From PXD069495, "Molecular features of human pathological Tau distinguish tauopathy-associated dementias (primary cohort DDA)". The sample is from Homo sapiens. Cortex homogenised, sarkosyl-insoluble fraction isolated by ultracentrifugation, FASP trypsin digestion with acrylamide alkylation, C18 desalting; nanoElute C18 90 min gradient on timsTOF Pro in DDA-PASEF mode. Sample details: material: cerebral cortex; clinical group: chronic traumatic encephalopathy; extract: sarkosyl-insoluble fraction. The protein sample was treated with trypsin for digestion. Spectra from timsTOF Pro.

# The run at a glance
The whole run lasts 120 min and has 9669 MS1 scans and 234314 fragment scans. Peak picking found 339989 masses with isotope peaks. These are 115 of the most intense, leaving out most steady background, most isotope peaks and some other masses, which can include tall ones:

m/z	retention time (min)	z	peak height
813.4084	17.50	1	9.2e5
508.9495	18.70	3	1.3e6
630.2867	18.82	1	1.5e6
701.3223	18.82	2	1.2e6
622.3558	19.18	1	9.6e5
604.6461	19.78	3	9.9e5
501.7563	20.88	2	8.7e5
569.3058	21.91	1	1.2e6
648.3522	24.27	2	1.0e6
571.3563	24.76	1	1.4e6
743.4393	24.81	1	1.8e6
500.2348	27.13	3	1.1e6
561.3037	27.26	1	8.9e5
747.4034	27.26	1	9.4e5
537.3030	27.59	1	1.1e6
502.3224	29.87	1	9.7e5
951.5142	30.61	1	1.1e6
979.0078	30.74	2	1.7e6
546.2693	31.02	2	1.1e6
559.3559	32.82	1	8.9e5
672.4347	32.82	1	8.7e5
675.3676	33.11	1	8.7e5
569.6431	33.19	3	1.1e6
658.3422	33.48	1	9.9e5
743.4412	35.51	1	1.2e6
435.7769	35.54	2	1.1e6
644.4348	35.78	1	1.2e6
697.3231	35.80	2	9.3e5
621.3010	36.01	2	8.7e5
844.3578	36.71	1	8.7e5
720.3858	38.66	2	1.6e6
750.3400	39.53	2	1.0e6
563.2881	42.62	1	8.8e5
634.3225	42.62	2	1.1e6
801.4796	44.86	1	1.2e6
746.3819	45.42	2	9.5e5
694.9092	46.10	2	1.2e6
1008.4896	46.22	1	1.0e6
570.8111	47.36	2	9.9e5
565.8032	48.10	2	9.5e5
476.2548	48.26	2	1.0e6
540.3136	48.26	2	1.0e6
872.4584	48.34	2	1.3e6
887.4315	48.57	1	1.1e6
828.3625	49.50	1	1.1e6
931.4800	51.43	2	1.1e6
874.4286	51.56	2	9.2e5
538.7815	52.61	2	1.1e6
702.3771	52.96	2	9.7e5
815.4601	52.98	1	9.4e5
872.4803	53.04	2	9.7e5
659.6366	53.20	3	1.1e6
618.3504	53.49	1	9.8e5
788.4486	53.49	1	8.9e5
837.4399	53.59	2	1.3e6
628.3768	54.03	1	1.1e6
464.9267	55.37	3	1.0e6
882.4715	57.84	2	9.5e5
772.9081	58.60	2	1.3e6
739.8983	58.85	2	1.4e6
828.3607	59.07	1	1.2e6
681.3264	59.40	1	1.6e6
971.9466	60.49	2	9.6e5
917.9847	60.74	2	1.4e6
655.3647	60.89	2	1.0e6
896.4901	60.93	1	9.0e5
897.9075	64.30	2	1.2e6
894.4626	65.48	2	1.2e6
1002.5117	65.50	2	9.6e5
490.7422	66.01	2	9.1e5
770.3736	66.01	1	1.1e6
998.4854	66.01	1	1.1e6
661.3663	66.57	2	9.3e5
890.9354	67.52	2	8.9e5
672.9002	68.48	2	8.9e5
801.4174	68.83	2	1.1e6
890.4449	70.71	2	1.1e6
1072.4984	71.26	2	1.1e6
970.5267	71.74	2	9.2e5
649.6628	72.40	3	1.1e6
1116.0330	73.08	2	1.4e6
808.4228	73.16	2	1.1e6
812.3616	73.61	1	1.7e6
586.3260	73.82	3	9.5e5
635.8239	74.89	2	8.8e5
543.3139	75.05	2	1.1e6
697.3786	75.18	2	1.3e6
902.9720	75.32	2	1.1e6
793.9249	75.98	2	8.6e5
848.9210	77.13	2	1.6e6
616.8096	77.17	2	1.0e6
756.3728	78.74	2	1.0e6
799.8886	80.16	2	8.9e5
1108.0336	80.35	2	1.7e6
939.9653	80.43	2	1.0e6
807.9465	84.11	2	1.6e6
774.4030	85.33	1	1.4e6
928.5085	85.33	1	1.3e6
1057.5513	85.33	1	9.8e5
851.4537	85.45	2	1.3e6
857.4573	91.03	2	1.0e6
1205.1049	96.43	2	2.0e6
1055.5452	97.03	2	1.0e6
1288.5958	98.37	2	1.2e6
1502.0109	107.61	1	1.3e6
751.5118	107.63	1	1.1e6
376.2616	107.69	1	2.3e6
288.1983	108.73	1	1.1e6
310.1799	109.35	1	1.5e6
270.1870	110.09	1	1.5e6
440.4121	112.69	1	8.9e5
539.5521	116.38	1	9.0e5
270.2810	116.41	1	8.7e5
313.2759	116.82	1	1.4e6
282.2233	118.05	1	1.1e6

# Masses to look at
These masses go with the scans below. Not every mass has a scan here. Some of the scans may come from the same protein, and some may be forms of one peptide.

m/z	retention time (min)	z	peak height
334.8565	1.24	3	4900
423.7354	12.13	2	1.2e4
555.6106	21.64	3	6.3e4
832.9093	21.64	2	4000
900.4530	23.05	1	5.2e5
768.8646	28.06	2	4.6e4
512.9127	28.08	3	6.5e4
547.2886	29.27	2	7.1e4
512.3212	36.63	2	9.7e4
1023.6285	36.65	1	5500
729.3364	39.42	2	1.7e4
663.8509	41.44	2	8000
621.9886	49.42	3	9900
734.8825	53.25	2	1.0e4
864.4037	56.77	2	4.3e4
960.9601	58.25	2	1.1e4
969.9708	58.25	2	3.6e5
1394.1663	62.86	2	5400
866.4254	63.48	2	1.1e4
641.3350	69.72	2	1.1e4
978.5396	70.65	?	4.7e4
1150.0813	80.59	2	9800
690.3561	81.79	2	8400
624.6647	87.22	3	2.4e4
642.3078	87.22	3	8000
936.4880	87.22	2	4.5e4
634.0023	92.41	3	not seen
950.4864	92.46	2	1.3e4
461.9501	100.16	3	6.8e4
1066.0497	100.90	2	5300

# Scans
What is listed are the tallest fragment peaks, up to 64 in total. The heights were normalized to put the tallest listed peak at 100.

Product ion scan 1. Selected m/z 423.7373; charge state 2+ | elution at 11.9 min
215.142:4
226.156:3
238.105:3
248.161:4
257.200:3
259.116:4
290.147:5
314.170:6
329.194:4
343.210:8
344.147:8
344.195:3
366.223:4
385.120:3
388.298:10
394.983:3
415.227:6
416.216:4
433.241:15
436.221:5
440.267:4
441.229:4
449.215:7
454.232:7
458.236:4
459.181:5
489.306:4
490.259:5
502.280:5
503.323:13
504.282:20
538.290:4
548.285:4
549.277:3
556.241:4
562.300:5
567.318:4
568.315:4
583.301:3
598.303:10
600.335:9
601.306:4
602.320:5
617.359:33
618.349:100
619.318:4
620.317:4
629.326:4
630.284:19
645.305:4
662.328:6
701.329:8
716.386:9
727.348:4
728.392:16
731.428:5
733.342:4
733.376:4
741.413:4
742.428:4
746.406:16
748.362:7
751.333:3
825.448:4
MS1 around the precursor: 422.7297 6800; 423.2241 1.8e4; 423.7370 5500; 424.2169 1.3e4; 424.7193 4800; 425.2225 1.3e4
What each peak is:
388.298  y3
503.323  y4
618.349  y5
731.428  y6
366.223  y6 2+
344.147  b3
459.181  b4
257.200  y2-H2O
600.335  y5-H2O
415.227  prec-NH3 2+
What it could be:
1) DLDDLKK (prob. 45%)
Source protein: Sodium/potassium-transporting ATPase subunit alpha-3 (ATP1A3, P13637), if the peptide is right

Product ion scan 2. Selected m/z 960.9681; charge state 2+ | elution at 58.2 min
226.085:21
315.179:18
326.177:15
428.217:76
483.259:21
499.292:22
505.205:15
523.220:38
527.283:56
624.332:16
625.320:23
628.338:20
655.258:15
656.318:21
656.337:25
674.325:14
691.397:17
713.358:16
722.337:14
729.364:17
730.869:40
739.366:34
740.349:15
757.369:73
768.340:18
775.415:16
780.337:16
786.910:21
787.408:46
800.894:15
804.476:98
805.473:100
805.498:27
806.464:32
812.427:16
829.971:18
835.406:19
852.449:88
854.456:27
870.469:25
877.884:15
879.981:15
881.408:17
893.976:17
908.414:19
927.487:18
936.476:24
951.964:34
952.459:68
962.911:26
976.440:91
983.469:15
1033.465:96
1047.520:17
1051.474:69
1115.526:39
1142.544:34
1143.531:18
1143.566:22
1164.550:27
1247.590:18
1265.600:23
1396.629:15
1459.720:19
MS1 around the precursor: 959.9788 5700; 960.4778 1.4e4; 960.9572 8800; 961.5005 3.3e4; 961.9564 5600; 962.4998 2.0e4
What each peak is: none made
What it could be: unassigned

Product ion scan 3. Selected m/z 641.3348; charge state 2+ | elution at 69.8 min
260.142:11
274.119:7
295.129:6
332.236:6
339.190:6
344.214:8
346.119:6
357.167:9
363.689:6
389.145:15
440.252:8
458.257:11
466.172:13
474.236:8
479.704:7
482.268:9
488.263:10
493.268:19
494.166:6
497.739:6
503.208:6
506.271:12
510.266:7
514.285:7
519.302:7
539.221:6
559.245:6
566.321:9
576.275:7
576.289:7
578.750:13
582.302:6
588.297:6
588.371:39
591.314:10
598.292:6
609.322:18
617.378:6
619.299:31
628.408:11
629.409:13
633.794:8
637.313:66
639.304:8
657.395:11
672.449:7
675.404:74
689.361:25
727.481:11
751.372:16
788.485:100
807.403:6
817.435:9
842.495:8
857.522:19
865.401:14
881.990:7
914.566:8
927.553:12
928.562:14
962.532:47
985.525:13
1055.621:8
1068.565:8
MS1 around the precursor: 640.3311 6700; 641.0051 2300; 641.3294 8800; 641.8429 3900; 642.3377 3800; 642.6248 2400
What each peak is:
588.371  y6
675.404  y7
788.485  y8
962.532  y9
494.166  b4
657.395  y7-H2O
466.172  a4
What it could be:
1) DGFC(+71.04)LSGSILAK (prob. 90%)
Source protein: Oxysterol-binding protein-related protein 8 (OSBPL8, Q9BZF1)
Likely co-fragmented peptide: HPALSMPMQAEVTLVAPK, 3+, precursor 640.67. Ions: b5 506.271, b6 637.313, b8 865.401, y9 927.553

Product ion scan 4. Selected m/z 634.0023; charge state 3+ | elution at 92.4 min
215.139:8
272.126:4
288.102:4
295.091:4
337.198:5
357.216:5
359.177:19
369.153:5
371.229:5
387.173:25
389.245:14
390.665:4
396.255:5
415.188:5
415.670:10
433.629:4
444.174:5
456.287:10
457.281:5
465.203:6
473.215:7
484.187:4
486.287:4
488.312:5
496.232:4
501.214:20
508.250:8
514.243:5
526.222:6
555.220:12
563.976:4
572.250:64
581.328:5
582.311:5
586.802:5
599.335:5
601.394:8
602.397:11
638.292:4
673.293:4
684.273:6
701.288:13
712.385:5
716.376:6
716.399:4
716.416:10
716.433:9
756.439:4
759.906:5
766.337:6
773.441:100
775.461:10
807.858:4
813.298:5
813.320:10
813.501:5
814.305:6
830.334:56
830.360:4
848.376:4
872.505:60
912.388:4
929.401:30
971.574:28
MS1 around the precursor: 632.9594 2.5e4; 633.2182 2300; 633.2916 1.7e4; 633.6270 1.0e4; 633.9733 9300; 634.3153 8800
What each peak is:
389.245  y3
488.312  y4
601.394  y5
716.416  y6
773.441  y7
872.505  y8
971.574  y9
486.287  y9 2+
288.102  b2
387.173  b3
501.214  b4
572.250  b5
701.288  b6
830.334  b7
929.401  b8
371.229  y3-H2O
369.153  b3-H2O
484.187  b4-NH3
555.220  b5-NH3
684.273  b6-NH3
813.298  b7-NH3
912.388  b8-NH3
359.177  a3
473.215  a4
673.293  a6
272.126  int VGD
444.174  int NAEE
What it could be:
1) (+27.99)-MQVNAEEVVVGDLVEIK (prob. 85%)
Source protein: Sodium/potassium-transporting ATPase subunit alpha-3 (ATP1A3, P13637)

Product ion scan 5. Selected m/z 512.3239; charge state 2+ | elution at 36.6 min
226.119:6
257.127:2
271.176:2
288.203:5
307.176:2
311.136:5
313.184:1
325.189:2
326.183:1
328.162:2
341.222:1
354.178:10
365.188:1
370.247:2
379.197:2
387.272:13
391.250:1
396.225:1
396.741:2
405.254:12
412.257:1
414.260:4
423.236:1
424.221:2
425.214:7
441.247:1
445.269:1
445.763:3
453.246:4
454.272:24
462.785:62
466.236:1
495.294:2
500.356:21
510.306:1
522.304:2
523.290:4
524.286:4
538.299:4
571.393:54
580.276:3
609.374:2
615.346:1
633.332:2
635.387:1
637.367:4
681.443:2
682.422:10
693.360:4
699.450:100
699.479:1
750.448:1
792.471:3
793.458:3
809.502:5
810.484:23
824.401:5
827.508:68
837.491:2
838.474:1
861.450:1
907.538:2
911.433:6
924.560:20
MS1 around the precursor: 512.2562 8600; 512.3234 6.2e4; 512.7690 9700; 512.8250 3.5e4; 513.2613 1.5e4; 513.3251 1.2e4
What each peak is:
288.203  y2
387.272  y3
500.356  y4
571.393  y5
699.450  y6
827.508  y7
414.260  y7 2+
924.560  y8
462.785  y8 2+
325.189  b3
453.246  b4
524.286  b5
637.367  b6
271.176  y2-NH3
370.247  y3-NH3
682.422  y6-NH3
810.484  y7-NH3
907.538  y8-NH3
454.272  y8-NH3 2+
307.176  b3-H2O
609.374  a6
226.119  int PQ
257.127  int QQ
313.184  int QAL
328.162  int QQA
354.178  int PQQ
412.257  int QALV
425.214  int PQQA
441.247  int QQAL
538.299  int PQQAL
What it could be:
1) VPQQALVIR (prob. 99%)
Source protein: Sodium/potassium-transporting ATPase subunit alpha-3 (ATP1A3, P13637) (or a close relative)

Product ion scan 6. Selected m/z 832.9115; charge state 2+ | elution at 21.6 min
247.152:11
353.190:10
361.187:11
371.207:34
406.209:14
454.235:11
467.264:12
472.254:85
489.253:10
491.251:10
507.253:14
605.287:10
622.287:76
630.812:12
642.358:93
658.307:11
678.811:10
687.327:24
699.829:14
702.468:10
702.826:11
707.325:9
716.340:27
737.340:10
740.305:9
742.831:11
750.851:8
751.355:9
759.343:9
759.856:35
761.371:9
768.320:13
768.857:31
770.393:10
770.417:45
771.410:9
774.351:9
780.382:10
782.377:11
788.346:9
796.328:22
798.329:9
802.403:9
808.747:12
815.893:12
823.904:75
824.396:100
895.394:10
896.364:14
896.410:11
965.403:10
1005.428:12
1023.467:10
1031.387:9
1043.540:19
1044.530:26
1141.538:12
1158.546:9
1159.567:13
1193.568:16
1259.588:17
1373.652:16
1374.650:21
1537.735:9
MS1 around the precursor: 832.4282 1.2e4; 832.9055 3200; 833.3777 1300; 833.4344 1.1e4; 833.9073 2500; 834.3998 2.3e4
What each peak is:
371.207  y3
472.254  y4
642.358  y6
770.417  y7
1043.540  y9
1158.546  y10
1259.588  y11
1373.652  y12
687.327  y12 2+
768.857  y13 2+
406.209  b3
507.253  b4
622.287  b5
796.328  b6
895.394  b7
1023.467  b8
1193.568  b10
716.340  b12 2+
759.856  b13 2+
353.190  y3-H2O
454.235  y4-H2O
1141.538  y10-NH3
678.811  y12-NH3 2+
489.253  b4-H2O
1005.428  b8-H2O
707.325  b12-H2O 2+
750.851  b13-H2O 2+
751.355  b13-NH3 2+
823.904  prec-H2O 2+
824.396  prec-NH3 2+
1374.650  y12 iso1
What it could be:
1) KYNTDC(+71.04)VQGLTHSK (prob. 99%)
Source protein: Sodium/potassium-transporting ATPase subunit alpha-3 (ATP1A3, P13637)

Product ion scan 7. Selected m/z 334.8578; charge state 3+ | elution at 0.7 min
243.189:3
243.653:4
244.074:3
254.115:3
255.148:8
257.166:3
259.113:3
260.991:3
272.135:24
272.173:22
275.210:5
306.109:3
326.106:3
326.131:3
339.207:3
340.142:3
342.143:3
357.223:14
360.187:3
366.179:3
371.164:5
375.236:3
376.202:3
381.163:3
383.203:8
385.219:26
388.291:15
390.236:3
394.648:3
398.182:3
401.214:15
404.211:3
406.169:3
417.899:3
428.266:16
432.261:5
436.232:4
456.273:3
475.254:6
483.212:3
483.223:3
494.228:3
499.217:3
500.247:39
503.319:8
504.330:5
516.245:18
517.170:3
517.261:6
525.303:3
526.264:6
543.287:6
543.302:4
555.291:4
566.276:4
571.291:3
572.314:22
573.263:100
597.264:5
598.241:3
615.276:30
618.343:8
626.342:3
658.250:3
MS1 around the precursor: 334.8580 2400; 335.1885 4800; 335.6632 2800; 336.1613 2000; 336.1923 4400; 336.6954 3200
What each peak is:
275.210  y2
388.291  y3
503.319  y4
618.343  y5
272.135  b2
385.219  b3
500.247  b4
615.276  b5
243.653  y4-NH3 2+
483.223  b4-NH3
597.264  b5-H2O
598.241  b5-NH3
357.223  a3
What it could be:
1) RDLDDLKK (prob. 99%)
Source protein: Sodium/potassium-transporting ATPase subunit alpha-3 (ATP1A3, P13637)

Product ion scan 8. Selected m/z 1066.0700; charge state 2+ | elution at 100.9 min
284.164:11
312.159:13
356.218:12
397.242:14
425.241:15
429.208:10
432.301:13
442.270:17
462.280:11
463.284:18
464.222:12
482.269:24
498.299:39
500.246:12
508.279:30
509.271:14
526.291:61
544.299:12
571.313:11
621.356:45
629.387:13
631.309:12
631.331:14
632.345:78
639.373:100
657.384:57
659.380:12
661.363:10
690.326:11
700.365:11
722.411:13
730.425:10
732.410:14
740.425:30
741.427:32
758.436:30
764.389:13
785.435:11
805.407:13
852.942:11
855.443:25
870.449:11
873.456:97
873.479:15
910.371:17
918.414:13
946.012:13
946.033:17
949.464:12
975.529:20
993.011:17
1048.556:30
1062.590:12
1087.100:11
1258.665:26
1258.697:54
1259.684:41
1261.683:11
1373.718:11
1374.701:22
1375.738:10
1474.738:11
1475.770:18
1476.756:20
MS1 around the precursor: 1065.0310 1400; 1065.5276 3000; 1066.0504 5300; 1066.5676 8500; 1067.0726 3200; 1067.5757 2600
What each peak is:
632.345  y5
975.529  y8
1258.697  y11
1373.718  y12
1474.738  y13
356.218  b3
544.299  b5
657.384  b6
758.436  b7
873.456  b8
785.435  y14-H2O 2+
425.241  b4-H2O
526.291  b5-H2O
639.373  b6-H2O
740.425  b7-H2O
855.443  b8-H2O
629.387  a6
284.164  int PSV
397.242  int PSVI
What it could be:
1) ELLSTITDPSVIVMADWLK (prob. 90%)
Source protein: Oxysterol-binding protein-related protein 8 (OSBPL8, Q9BZF1)

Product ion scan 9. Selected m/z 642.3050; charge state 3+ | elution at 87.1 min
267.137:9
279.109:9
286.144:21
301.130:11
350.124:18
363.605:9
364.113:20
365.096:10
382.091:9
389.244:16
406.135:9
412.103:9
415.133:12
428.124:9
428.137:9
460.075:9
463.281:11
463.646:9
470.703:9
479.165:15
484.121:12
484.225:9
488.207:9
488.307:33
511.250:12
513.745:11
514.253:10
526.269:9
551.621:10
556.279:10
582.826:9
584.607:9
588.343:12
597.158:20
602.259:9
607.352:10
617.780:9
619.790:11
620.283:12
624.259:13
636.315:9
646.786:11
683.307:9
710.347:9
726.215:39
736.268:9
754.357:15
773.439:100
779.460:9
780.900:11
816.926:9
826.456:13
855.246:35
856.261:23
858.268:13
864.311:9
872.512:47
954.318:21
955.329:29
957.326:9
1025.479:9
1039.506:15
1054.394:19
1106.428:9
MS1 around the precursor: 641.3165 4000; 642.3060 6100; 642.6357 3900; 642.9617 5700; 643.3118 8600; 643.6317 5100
What each peak is:
389.244  y3
488.307  y4
773.439  y7
872.512  y8
726.215  b6
855.246  b7
954.318  b8
What it could be:
1) MQVNAEEVVVGDLVEIK and an iron(III) ion in place of three protons (+52.911 Da), position not fixed by the fragments (prob. 40%)
Source protein: Sodium/potassium-transporting ATPase subunit alpha-3 (ATP1A3, P13637), if the peptide is right

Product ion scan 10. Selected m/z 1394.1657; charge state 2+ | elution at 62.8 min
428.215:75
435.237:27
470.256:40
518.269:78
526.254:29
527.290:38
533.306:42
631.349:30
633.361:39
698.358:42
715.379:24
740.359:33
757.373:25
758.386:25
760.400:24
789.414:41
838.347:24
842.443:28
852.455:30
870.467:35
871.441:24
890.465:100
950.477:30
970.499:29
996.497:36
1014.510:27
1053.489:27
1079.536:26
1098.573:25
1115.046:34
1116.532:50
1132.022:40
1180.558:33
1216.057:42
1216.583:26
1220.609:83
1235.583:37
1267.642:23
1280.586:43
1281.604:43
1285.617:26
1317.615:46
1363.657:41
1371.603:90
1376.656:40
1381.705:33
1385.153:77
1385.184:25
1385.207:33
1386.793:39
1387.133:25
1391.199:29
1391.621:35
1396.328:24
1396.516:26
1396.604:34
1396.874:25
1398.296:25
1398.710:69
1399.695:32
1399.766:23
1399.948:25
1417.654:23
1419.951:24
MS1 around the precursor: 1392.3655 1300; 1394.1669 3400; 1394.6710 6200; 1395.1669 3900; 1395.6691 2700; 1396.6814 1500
What each peak is:
518.269  y4
631.349  y5
789.414  y7
890.465  y8
1220.609  y11
1371.603  y12
1180.558  y22 2+
1280.586  y24 2+
428.215  b4
527.290  b5
757.373  b7
870.467  b8
1014.510  b10
715.379  y6-NH3
740.359  b7-NH3
852.455  b8-H2O
996.497  b10-H2O
1285.617  b13-H2O
1398.710  b14-H2O
1399.695  b14-NH3
1385.153  prec-H2O 2+
What it could be:
1) NLEAVETLGSTSTIC(+47.98)SDKTGTLTQNR (prob. 40%)
Source protein: Sodium/potassium-transporting ATPase subunit alpha-3 (ATP1A3, P13637) (or a close relative), if the peptide is right

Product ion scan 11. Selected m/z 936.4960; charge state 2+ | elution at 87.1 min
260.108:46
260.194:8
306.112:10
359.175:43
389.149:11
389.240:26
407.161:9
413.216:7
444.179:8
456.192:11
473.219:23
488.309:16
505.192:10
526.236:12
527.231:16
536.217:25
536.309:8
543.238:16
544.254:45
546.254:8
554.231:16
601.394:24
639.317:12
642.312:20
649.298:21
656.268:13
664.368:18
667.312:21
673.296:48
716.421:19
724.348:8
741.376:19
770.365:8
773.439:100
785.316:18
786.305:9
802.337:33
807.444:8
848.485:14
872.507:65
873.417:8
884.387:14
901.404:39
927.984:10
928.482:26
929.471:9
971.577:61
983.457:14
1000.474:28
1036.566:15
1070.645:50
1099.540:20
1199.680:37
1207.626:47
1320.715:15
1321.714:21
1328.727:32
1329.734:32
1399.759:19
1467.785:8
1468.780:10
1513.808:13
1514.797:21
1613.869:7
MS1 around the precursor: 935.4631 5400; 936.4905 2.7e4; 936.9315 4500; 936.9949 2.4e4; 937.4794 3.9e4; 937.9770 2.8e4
Against scan 4, the neutral mass is about 28.01 Da lighter. Shared peaks include that scan's y3, y4, y5, y6, y7, y8 and y9. Moved by the same mass: scan 4's b3 to 359.175, b5 to 544.254, b6 to 673.296, b7 to 802.337, b8 to 901.404.
What each peak is:
260.194  y2
389.240  y3
488.309  y4
601.394  y5
716.421  y6
773.439  y7
872.507  y8
971.577  y9
1070.645  y10
1199.680  y11
1328.727  y12
1399.759  y13
1513.808  y14
260.108  b2
359.175  b3
473.219  b4
544.254  b5
673.296  b6
802.337  b7
901.404  b8
1000.474  b9
1099.540  b10
456.192  b4-NH3
526.236  b5-H2O
527.231  b5-NH3
656.268  b6-NH3
785.316  b7-NH3
884.387  b8-NH3
983.457  b9-NH3
873.417  a8
927.984  prec-NH3 2+
413.216  int QVNA
1329.734  y12 iso1
What it could be:
1) MQVNAEEVVVGDLVEIK (prob. 99%)
Source protein: Sodium/potassium-transporting ATPase subunit alpha-3 (ATP1A3, P13637)
Likely co-fragmented peptide: M(+15.99)SATFIGNSTAIQELFK, 2+, precursor 937.47. Ions: b3 306.112, b4 407.161, y4 536.309, b5 554.231, y5 664.368, b6 667.312, y7 848.485, y9 1036.566, y11 1207.626, y12 1320.715, y13 1467.785

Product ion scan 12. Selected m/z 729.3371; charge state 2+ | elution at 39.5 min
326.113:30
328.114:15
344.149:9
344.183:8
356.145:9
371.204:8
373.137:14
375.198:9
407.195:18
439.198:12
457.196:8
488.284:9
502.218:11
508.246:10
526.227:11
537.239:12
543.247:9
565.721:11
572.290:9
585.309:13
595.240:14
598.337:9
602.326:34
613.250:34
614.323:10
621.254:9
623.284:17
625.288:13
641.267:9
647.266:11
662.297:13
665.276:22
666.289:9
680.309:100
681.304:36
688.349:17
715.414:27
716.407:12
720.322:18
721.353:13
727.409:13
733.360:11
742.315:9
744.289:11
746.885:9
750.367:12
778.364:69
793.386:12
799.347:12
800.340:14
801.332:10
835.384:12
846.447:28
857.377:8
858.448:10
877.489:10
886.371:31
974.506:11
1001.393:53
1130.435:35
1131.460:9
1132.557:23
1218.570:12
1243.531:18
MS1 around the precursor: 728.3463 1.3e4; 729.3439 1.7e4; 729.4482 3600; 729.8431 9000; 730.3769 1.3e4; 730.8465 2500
What each peak is:
641.267  y4
742.315  y5
886.371  y7
1001.393  y8
1130.435  y9
565.721  y9 2+
572.290  b5
720.322  prec-H2O 2+
344.183  int TLE
What it could be:
1) LTLEDSGTYEC(+71.04)R (prob. 99%)
Source protein: Neuroplastin (NPTN, Q9Y639)

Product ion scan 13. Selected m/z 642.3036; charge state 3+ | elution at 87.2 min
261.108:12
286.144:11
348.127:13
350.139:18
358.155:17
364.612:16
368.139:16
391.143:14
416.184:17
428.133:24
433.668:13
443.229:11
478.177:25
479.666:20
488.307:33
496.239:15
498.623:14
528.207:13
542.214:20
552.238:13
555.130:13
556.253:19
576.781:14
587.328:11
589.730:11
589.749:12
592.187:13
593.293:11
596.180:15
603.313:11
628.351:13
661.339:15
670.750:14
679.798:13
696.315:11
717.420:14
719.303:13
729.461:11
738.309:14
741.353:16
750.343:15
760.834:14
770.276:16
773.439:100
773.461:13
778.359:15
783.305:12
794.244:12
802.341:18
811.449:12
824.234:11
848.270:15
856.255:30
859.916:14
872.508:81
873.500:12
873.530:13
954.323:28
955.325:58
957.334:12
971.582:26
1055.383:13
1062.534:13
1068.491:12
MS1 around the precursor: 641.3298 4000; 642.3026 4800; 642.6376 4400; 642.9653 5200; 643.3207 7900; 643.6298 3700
What each peak is:
488.307  y4
773.439  y7
872.508  y8
971.582  y9
954.323  b8
What it could be:
1) MQVNAEEVVVGDLVEIK plus an iron(III) ion in place of three protons (+52.911 Da), site not determined (prob. 40%)
Source protein: Sodium/potassium-transporting ATPase subunit alpha-3 (ATP1A3, P13637), if the peptide is right

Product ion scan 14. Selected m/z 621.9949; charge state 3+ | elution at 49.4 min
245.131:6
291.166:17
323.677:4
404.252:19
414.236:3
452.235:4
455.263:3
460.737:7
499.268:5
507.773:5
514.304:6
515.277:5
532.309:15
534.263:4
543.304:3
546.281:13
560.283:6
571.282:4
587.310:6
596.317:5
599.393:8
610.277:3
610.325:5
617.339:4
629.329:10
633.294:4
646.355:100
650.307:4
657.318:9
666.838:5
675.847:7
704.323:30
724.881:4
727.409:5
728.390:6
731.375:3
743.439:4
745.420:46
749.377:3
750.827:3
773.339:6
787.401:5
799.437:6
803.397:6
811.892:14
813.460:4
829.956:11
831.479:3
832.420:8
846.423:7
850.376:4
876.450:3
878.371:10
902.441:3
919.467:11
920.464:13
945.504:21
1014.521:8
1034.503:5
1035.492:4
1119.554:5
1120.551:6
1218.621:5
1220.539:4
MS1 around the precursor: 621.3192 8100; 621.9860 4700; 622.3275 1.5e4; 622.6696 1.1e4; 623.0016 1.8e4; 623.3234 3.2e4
What each peak is:
291.166  y3
404.252  y4
532.309  y5
646.355  y6
323.677  y6 2+
745.420  y7
919.467  y8
1034.503  y9
633.294  y12 2+
811.892  y15 2+
599.393  b5
743.439  b7
945.504  b9
1119.554  b10
560.283  b10 2+
1218.621  b11
666.838  b12 2+
787.401  b14 2+
514.304  y5-H2O
515.277  y5-NH3
629.329  y6-NH3
727.409  y7-H2O
728.390  y7-NH3
902.441  y8-NH3
803.397  y15-NH3 2+
813.460  b8-NH3
455.263  int VNQI
920.464  y8 iso1
1120.551  b10 iso1
What it could be:
1) LKPFLGSSDC(+71.04)VNQISGK (prob. 99%)
Source protein: Oxysterol-binding protein-related protein 8 (OSBPL8, Q9BZF1)

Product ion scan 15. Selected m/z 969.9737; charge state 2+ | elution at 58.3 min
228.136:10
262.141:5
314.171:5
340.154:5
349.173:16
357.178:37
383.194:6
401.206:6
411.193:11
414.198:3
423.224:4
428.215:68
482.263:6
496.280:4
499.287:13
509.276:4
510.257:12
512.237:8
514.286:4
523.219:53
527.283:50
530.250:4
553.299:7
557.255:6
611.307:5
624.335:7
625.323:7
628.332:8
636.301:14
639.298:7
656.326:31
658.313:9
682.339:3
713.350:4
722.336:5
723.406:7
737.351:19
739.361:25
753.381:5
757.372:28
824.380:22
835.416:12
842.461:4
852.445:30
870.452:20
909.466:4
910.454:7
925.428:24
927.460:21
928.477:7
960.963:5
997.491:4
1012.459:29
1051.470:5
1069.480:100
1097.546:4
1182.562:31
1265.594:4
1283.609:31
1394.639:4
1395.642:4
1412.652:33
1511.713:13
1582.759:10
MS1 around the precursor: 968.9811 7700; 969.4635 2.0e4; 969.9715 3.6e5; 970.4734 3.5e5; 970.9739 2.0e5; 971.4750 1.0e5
What each peak is:
262.141  y2
349.173  y3
523.219  y4
636.301  y5
737.351  y6
824.380  y7
925.428  y8
1012.459  y9
1069.480  y10
1182.562  y11
1283.609  y12
1412.652  y13
1511.713  y14
1582.759  y15
228.136  b2
357.178  b3
428.215  b4
527.283  b5
656.326  b6
757.372  b7
870.452  b8
927.460  b9
1051.470  y10-H2O
1265.594  y12-H2O
1394.639  y13-H2O
1395.642  y13-NH3
340.154  b3-NH3
411.193  b4-NH3
509.276  b5-H2O
510.257  b5-NH3
639.298  b6-NH3
739.361  b7-H2O
852.445  b8-H2O
909.466  b9-H2O
910.454  b9-NH3
997.491  b10-NH3
1097.546  b11-H2O
499.287  a5
628.332  a6
842.461  a8
960.963  prec-H2O 2+
314.171  int LEA
What it could be:
1) NLEAVETLGSTSTIC(+71.04)SDK (prob. 99%)
Source protein: Sodium/potassium-transporting ATPase subunit alpha-3 (ATP1A3, P13637) (or a close relative)

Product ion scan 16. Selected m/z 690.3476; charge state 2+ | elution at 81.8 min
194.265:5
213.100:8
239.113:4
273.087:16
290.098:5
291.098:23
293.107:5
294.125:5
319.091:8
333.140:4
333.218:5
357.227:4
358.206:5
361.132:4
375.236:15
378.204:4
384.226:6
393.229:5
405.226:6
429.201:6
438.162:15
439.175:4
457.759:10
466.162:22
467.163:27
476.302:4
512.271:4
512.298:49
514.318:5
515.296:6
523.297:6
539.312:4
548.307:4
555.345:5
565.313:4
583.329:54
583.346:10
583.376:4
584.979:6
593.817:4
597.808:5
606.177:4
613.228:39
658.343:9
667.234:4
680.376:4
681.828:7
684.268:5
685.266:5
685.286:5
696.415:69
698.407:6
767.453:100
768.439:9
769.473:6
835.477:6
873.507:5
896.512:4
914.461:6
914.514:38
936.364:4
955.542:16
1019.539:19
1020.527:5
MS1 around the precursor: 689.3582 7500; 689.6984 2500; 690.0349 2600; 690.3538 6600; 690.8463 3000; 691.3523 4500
What each peak is:
1019.539  y9
361.132  b2
936.364  b7
555.345  y5-H2O
955.542  y9-CH4SO
333.140  a2
658.343  prec-CH4SO 2+
681.828  prec-NH3 2+
What it could be:
1) C(+71.04)WM(+15.99)DALELALK (prob. 60%)
Source protein: Oxysterol-binding protein-related protein 8 (OSBPL8, Q9BZF1), if the peptide is right

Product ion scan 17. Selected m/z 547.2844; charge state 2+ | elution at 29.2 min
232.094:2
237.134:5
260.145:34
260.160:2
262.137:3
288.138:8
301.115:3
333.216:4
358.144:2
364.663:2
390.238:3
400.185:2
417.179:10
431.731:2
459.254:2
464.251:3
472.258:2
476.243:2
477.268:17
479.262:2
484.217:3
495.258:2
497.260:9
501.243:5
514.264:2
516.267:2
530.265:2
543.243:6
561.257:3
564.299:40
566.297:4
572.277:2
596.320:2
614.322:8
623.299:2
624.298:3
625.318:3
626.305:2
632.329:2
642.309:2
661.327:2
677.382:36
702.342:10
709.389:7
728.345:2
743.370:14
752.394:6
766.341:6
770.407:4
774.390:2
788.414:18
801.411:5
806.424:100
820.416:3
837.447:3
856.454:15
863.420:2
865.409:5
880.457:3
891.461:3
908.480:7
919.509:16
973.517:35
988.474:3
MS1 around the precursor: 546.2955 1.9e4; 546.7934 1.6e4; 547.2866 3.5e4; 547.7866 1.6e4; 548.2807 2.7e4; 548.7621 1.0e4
What each peak is:
333.216  y3
390.238  y4
477.268  y5
564.299  y6
677.382  y7
806.424  y8
919.509  y9
288.138  b2
417.179  b3
530.265  b4
459.254  y5-H2O
788.414  y8-H2O
260.145  a2
232.094  int SSG
What it could be:
1) C(+71.04)IELSSGSVK (prob. 99%)
Source protein: Sodium/potassium-transporting ATPase subunit alpha-3 (ATP1A3, P13637)
Likely co-fragmented peptide: VHIEIGPDGR, 2+, precursor 546.80. Ions: b2 237.134, b4 479.262, y5 501.243, y6 614.322, y7 743.370, y8 856.454

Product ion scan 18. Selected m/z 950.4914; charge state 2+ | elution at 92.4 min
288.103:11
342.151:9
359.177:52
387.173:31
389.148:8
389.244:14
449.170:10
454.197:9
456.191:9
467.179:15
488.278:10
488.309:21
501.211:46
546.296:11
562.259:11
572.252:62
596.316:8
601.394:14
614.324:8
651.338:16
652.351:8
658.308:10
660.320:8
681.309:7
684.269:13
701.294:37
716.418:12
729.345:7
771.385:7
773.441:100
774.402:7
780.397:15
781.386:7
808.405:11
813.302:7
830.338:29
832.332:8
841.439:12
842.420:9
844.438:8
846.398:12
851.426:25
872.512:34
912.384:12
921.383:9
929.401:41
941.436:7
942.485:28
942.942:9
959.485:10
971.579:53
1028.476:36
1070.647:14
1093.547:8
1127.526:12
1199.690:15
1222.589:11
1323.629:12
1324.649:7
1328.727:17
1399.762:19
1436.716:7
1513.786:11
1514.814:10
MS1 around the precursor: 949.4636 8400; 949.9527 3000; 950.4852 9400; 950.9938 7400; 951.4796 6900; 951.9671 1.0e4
Same neutral mass as scan 4, in a different charge state and at about the same time. Recurring here: that scan's b8, y3, y4, y5, y6, y7, y8 and y9.
What each peak is:
389.244  y3
488.309  y4
601.394  y5
716.418  y6
773.441  y7
872.512  y8
971.579  y9
1070.647  y10
1199.690  y11
1328.727  y12
1399.762  y13
288.103  b2
387.173  b3
501.211  b4
572.252  b5
701.294  b6
830.338  b7
929.401  b8
1028.476  b9
1127.526  b10
684.269  b6-NH3
813.302  b7-NH3
912.384  b8-NH3
359.177  a3
What it could be:
1) (+27.99)-MQVNAEEVVVGDLVEIK (prob. 90%)
Source protein: Sodium/potassium-transporting ATPase subunit alpha-3 (ATP1A3, P13637)

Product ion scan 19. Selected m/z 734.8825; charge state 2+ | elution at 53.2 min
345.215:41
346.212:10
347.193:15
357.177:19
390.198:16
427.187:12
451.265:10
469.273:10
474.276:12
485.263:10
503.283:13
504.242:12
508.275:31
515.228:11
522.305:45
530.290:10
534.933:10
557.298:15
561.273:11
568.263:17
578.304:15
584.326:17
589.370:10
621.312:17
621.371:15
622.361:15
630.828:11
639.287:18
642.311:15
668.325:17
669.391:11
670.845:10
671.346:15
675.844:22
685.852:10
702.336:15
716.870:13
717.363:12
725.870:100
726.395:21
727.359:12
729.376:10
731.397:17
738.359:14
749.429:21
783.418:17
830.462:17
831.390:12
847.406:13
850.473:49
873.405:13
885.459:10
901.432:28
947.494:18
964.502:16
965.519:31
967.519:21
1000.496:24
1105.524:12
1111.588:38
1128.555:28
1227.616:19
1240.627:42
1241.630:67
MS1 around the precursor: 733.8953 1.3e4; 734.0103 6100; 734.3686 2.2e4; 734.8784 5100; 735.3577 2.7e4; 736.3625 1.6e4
What each peak is:
345.215  y3
508.275  y4
671.346  y5
901.432  y7
1000.496  y8
1128.555  y9
1227.616  y10
469.273  b4
669.391  b6
451.265  b4-H2O
725.870  prec-H2O 2+
What it could be:
1) LQVQVTEYYPTK (prob. 90%)
Source protein: Potassium voltage-gated channel subfamily KQT member 3 (KCNQ3, O43525)

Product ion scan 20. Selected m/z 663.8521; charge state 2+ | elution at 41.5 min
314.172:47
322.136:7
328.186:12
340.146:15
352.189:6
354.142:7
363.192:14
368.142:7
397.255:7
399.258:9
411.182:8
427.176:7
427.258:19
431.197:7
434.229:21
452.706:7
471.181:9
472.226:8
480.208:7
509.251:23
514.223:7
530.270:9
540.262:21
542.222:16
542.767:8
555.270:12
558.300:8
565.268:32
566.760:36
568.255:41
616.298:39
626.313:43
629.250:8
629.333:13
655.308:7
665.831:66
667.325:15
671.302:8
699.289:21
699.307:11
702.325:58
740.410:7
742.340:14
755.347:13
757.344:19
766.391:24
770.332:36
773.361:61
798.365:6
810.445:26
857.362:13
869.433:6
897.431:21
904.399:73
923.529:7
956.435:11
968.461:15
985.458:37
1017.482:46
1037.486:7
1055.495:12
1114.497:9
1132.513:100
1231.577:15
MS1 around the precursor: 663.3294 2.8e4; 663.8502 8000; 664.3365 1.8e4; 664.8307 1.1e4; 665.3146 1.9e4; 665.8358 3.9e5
What each peak is:
397.255  y3
626.313  y5
810.445  y7
923.529  y8
What it could be:
1) SGMQIALNDHLK (prob. 90%)
Source protein: Endothelin receptor type B (EDNRB, P24530)

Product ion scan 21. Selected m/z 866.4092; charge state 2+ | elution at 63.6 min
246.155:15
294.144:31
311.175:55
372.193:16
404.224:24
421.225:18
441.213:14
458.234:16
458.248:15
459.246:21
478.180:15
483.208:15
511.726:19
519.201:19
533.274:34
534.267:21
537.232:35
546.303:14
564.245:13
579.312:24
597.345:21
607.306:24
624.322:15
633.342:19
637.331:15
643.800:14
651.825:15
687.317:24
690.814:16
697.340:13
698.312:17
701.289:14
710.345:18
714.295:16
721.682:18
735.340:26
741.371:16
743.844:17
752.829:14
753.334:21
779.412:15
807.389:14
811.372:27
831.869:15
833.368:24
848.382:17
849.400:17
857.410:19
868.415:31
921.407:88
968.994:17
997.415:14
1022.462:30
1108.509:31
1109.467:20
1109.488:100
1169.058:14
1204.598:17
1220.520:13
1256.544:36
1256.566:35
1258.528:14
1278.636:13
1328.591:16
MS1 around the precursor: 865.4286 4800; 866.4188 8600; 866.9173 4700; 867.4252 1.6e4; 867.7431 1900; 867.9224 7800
What each peak is:
246.155  y2
404.224  y4
533.274  y5
921.407  y8
1022.462  y9
511.726  y9 2+
1109.488  y10
1256.566  y11
752.829  y13 2+
710.345  b6
1328.591  b11
743.844  y13-H2O 2+
311.175  b3-H2O
458.234  b4-H2O
857.410  prec-H2O 2+
753.334  y13 2+ iso1
What it could be:
1) NITFFSTN(+0.98)C(+71.04)VEGTAR (prob. 95%)
Source protein: Sodium/potassium-transporting ATPase subunit alpha-3 (ATP1A3, P13637)

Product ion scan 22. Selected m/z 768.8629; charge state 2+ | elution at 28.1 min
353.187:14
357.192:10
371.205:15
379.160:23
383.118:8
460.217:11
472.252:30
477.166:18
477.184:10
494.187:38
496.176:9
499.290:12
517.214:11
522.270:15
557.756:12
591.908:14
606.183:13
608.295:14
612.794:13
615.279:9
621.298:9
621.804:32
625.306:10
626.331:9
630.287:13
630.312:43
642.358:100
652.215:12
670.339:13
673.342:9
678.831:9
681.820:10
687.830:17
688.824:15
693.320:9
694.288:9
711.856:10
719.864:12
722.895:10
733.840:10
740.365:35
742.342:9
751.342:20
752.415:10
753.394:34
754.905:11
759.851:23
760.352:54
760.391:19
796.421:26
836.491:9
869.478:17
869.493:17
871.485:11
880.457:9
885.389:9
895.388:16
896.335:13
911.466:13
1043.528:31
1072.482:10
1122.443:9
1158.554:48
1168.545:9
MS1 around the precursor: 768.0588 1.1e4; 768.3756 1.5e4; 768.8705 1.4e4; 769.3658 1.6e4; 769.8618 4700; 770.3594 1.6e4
Against scan 6, the neutral mass is about 128.10 Da lighter. The peaks in common include that scan's y3, y4, y6, y9 and y10. Shifted by that mass: that scan's b4 to 379.160 (b3 here), b5 to 494.187 (b4 here).
What each peak is:
371.205  y3
472.252  y4
642.358  y6
869.478  y8
1043.528  y9
522.270  y9 2+
1158.554  y10
630.312  y11 2+
379.160  b3
494.187  b4
752.415  y7-H2O
753.394  y7-NH3
621.298  y11-H2O 2+
477.166  b4-NH3
759.851  prec-H2O 2+
760.352  prec-NH3 2+
What it could be:
1) YNTDC(+71.04)VQGLTHSK (prob. 99%)
Source protein: Sodium/potassium-transporting ATPase subunit alpha-3 (ATP1A3, P13637)

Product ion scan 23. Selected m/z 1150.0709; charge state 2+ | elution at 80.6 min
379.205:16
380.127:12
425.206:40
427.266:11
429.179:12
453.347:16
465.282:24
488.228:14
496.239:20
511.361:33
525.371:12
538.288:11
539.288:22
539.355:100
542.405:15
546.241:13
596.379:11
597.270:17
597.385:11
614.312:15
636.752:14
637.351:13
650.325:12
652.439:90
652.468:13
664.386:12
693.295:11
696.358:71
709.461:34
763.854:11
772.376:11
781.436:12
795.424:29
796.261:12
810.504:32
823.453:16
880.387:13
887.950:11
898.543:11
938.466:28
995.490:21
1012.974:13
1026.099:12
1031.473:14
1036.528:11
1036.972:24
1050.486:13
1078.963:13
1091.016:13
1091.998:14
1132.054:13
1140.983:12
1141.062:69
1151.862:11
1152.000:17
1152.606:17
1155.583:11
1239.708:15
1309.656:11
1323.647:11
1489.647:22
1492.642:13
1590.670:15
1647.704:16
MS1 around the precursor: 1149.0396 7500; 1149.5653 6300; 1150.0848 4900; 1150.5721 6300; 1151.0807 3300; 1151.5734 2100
What each peak is:
425.206  y3
538.288  y4
696.358  y6
795.424  y7
1489.647  y13
1590.670  y14
1647.704  y15
539.355  b5
652.439  b6
709.461  b7
810.504  b8
693.295  y12-NH3 2+
511.361  a5
1141.062  prec-H2O 2+
What it could be:
1) LLAQLLGTSEEDSM(+15.99)VGTLYDK (prob. 90%)
Source protein: MYG1 exonuclease (MYG1, Q9HB07)

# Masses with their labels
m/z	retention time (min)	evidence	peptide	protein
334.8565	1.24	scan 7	RDLDDLKK	ATP1A3
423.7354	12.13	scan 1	DLDDLKK (only a guess)	ATP1A3, if the peptide is right
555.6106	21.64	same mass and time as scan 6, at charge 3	KYNTDC(+71.04)VQGLTHSK	ATP1A3
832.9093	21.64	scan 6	KYNTDC(+71.04)VQGLTHSK	ATP1A3
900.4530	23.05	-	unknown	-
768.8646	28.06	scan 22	YNTDC(+71.04)VQGLTHSK	ATP1A3
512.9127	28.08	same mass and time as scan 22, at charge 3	YNTDC(+71.04)VQGLTHSK	ATP1A3
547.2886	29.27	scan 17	C(+71.04)IELSSGSVK	ATP1A3
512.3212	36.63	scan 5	VPQQALVIR	ATP1A3 (or a close relative)
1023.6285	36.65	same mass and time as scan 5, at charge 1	VPQQALVIR	ATP1A3 (or a close relative)
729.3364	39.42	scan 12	LTLEDSGTYEC(+71.04)R	NPTN
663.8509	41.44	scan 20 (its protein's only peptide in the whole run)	SGMQIALNDHLK	EDNRB (rests on one peptide)
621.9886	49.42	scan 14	LKPFLGSSDC(+71.04)VNQISGK	OSBPL8
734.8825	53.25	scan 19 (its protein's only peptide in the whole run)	LQVQVTEYYPTK	KCNQ3 (rests on one peptide)
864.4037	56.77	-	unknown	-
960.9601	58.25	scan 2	unknown	-
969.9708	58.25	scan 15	NLEAVETLGSTSTIC(+71.04)SDK	ATP1A3 (or a close relative)
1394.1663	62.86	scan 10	NLEAVETLGSTSTIC(+47.98)SDKTGTLTQNR (only a guess)	ATP1A3 (or a close relative), if the peptide is right
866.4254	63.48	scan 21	NITFFSTN(+0.98)C(+71.04)VEGTAR	ATP1A3
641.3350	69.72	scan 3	DGFC(+71.04)LSGSILAK	OSBPL8
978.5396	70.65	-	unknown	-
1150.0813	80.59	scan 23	LLAQLLGTSEEDSM(+15.99)VGTLYDK	MYG1
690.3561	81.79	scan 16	C(+71.04)WM(+15.99)DALELALK (uncertain)	OSBPL8, if the peptide is right
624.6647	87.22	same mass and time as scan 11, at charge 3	MQVNAEEVVVGDLVEIK	ATP1A3
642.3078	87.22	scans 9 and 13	MQVNAEEVVVGDLVEIK with an iron(III) ion in place of three protons (+52.911 Da); the site is not settled (only a guess)	ATP1A3, if the peptide is right
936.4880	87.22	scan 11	MQVNAEEVVVGDLVEIK	ATP1A3
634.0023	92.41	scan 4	(+27.99)-MQVNAEEVVVGDLVEIK	ATP1A3
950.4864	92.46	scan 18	(+27.99)-MQVNAEEVVVGDLVEIK	ATP1A3
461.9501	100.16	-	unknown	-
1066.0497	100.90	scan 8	ELLSTITDPSVIVMADWLK	OSBPL8

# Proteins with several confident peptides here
- Scans 3, 8 and 14: 3 peptides of Oxysterol-binding protein-related protein 8 (OSBPL8, Q9BZF1). These scans cover residues 138-156, 528-539 and 608-624 of its 889 residues. Scan 16 may belong here too.
- Scans 4, 5, 6, 7, 11, 15, 17, 18, 21 and 22: 8 peptides of Sodium/potassium-transporting ATPase subunit alpha-3 (ATP1A3, P13637). These scans cover residues 20-27, 44-57, 155-163, 168-184, 231-245, 350-367 and 449-458 of its 1013 residues. 2 of the peptides could also come from a close relative. Scans 1, 9, 10 and 13 may belong here too.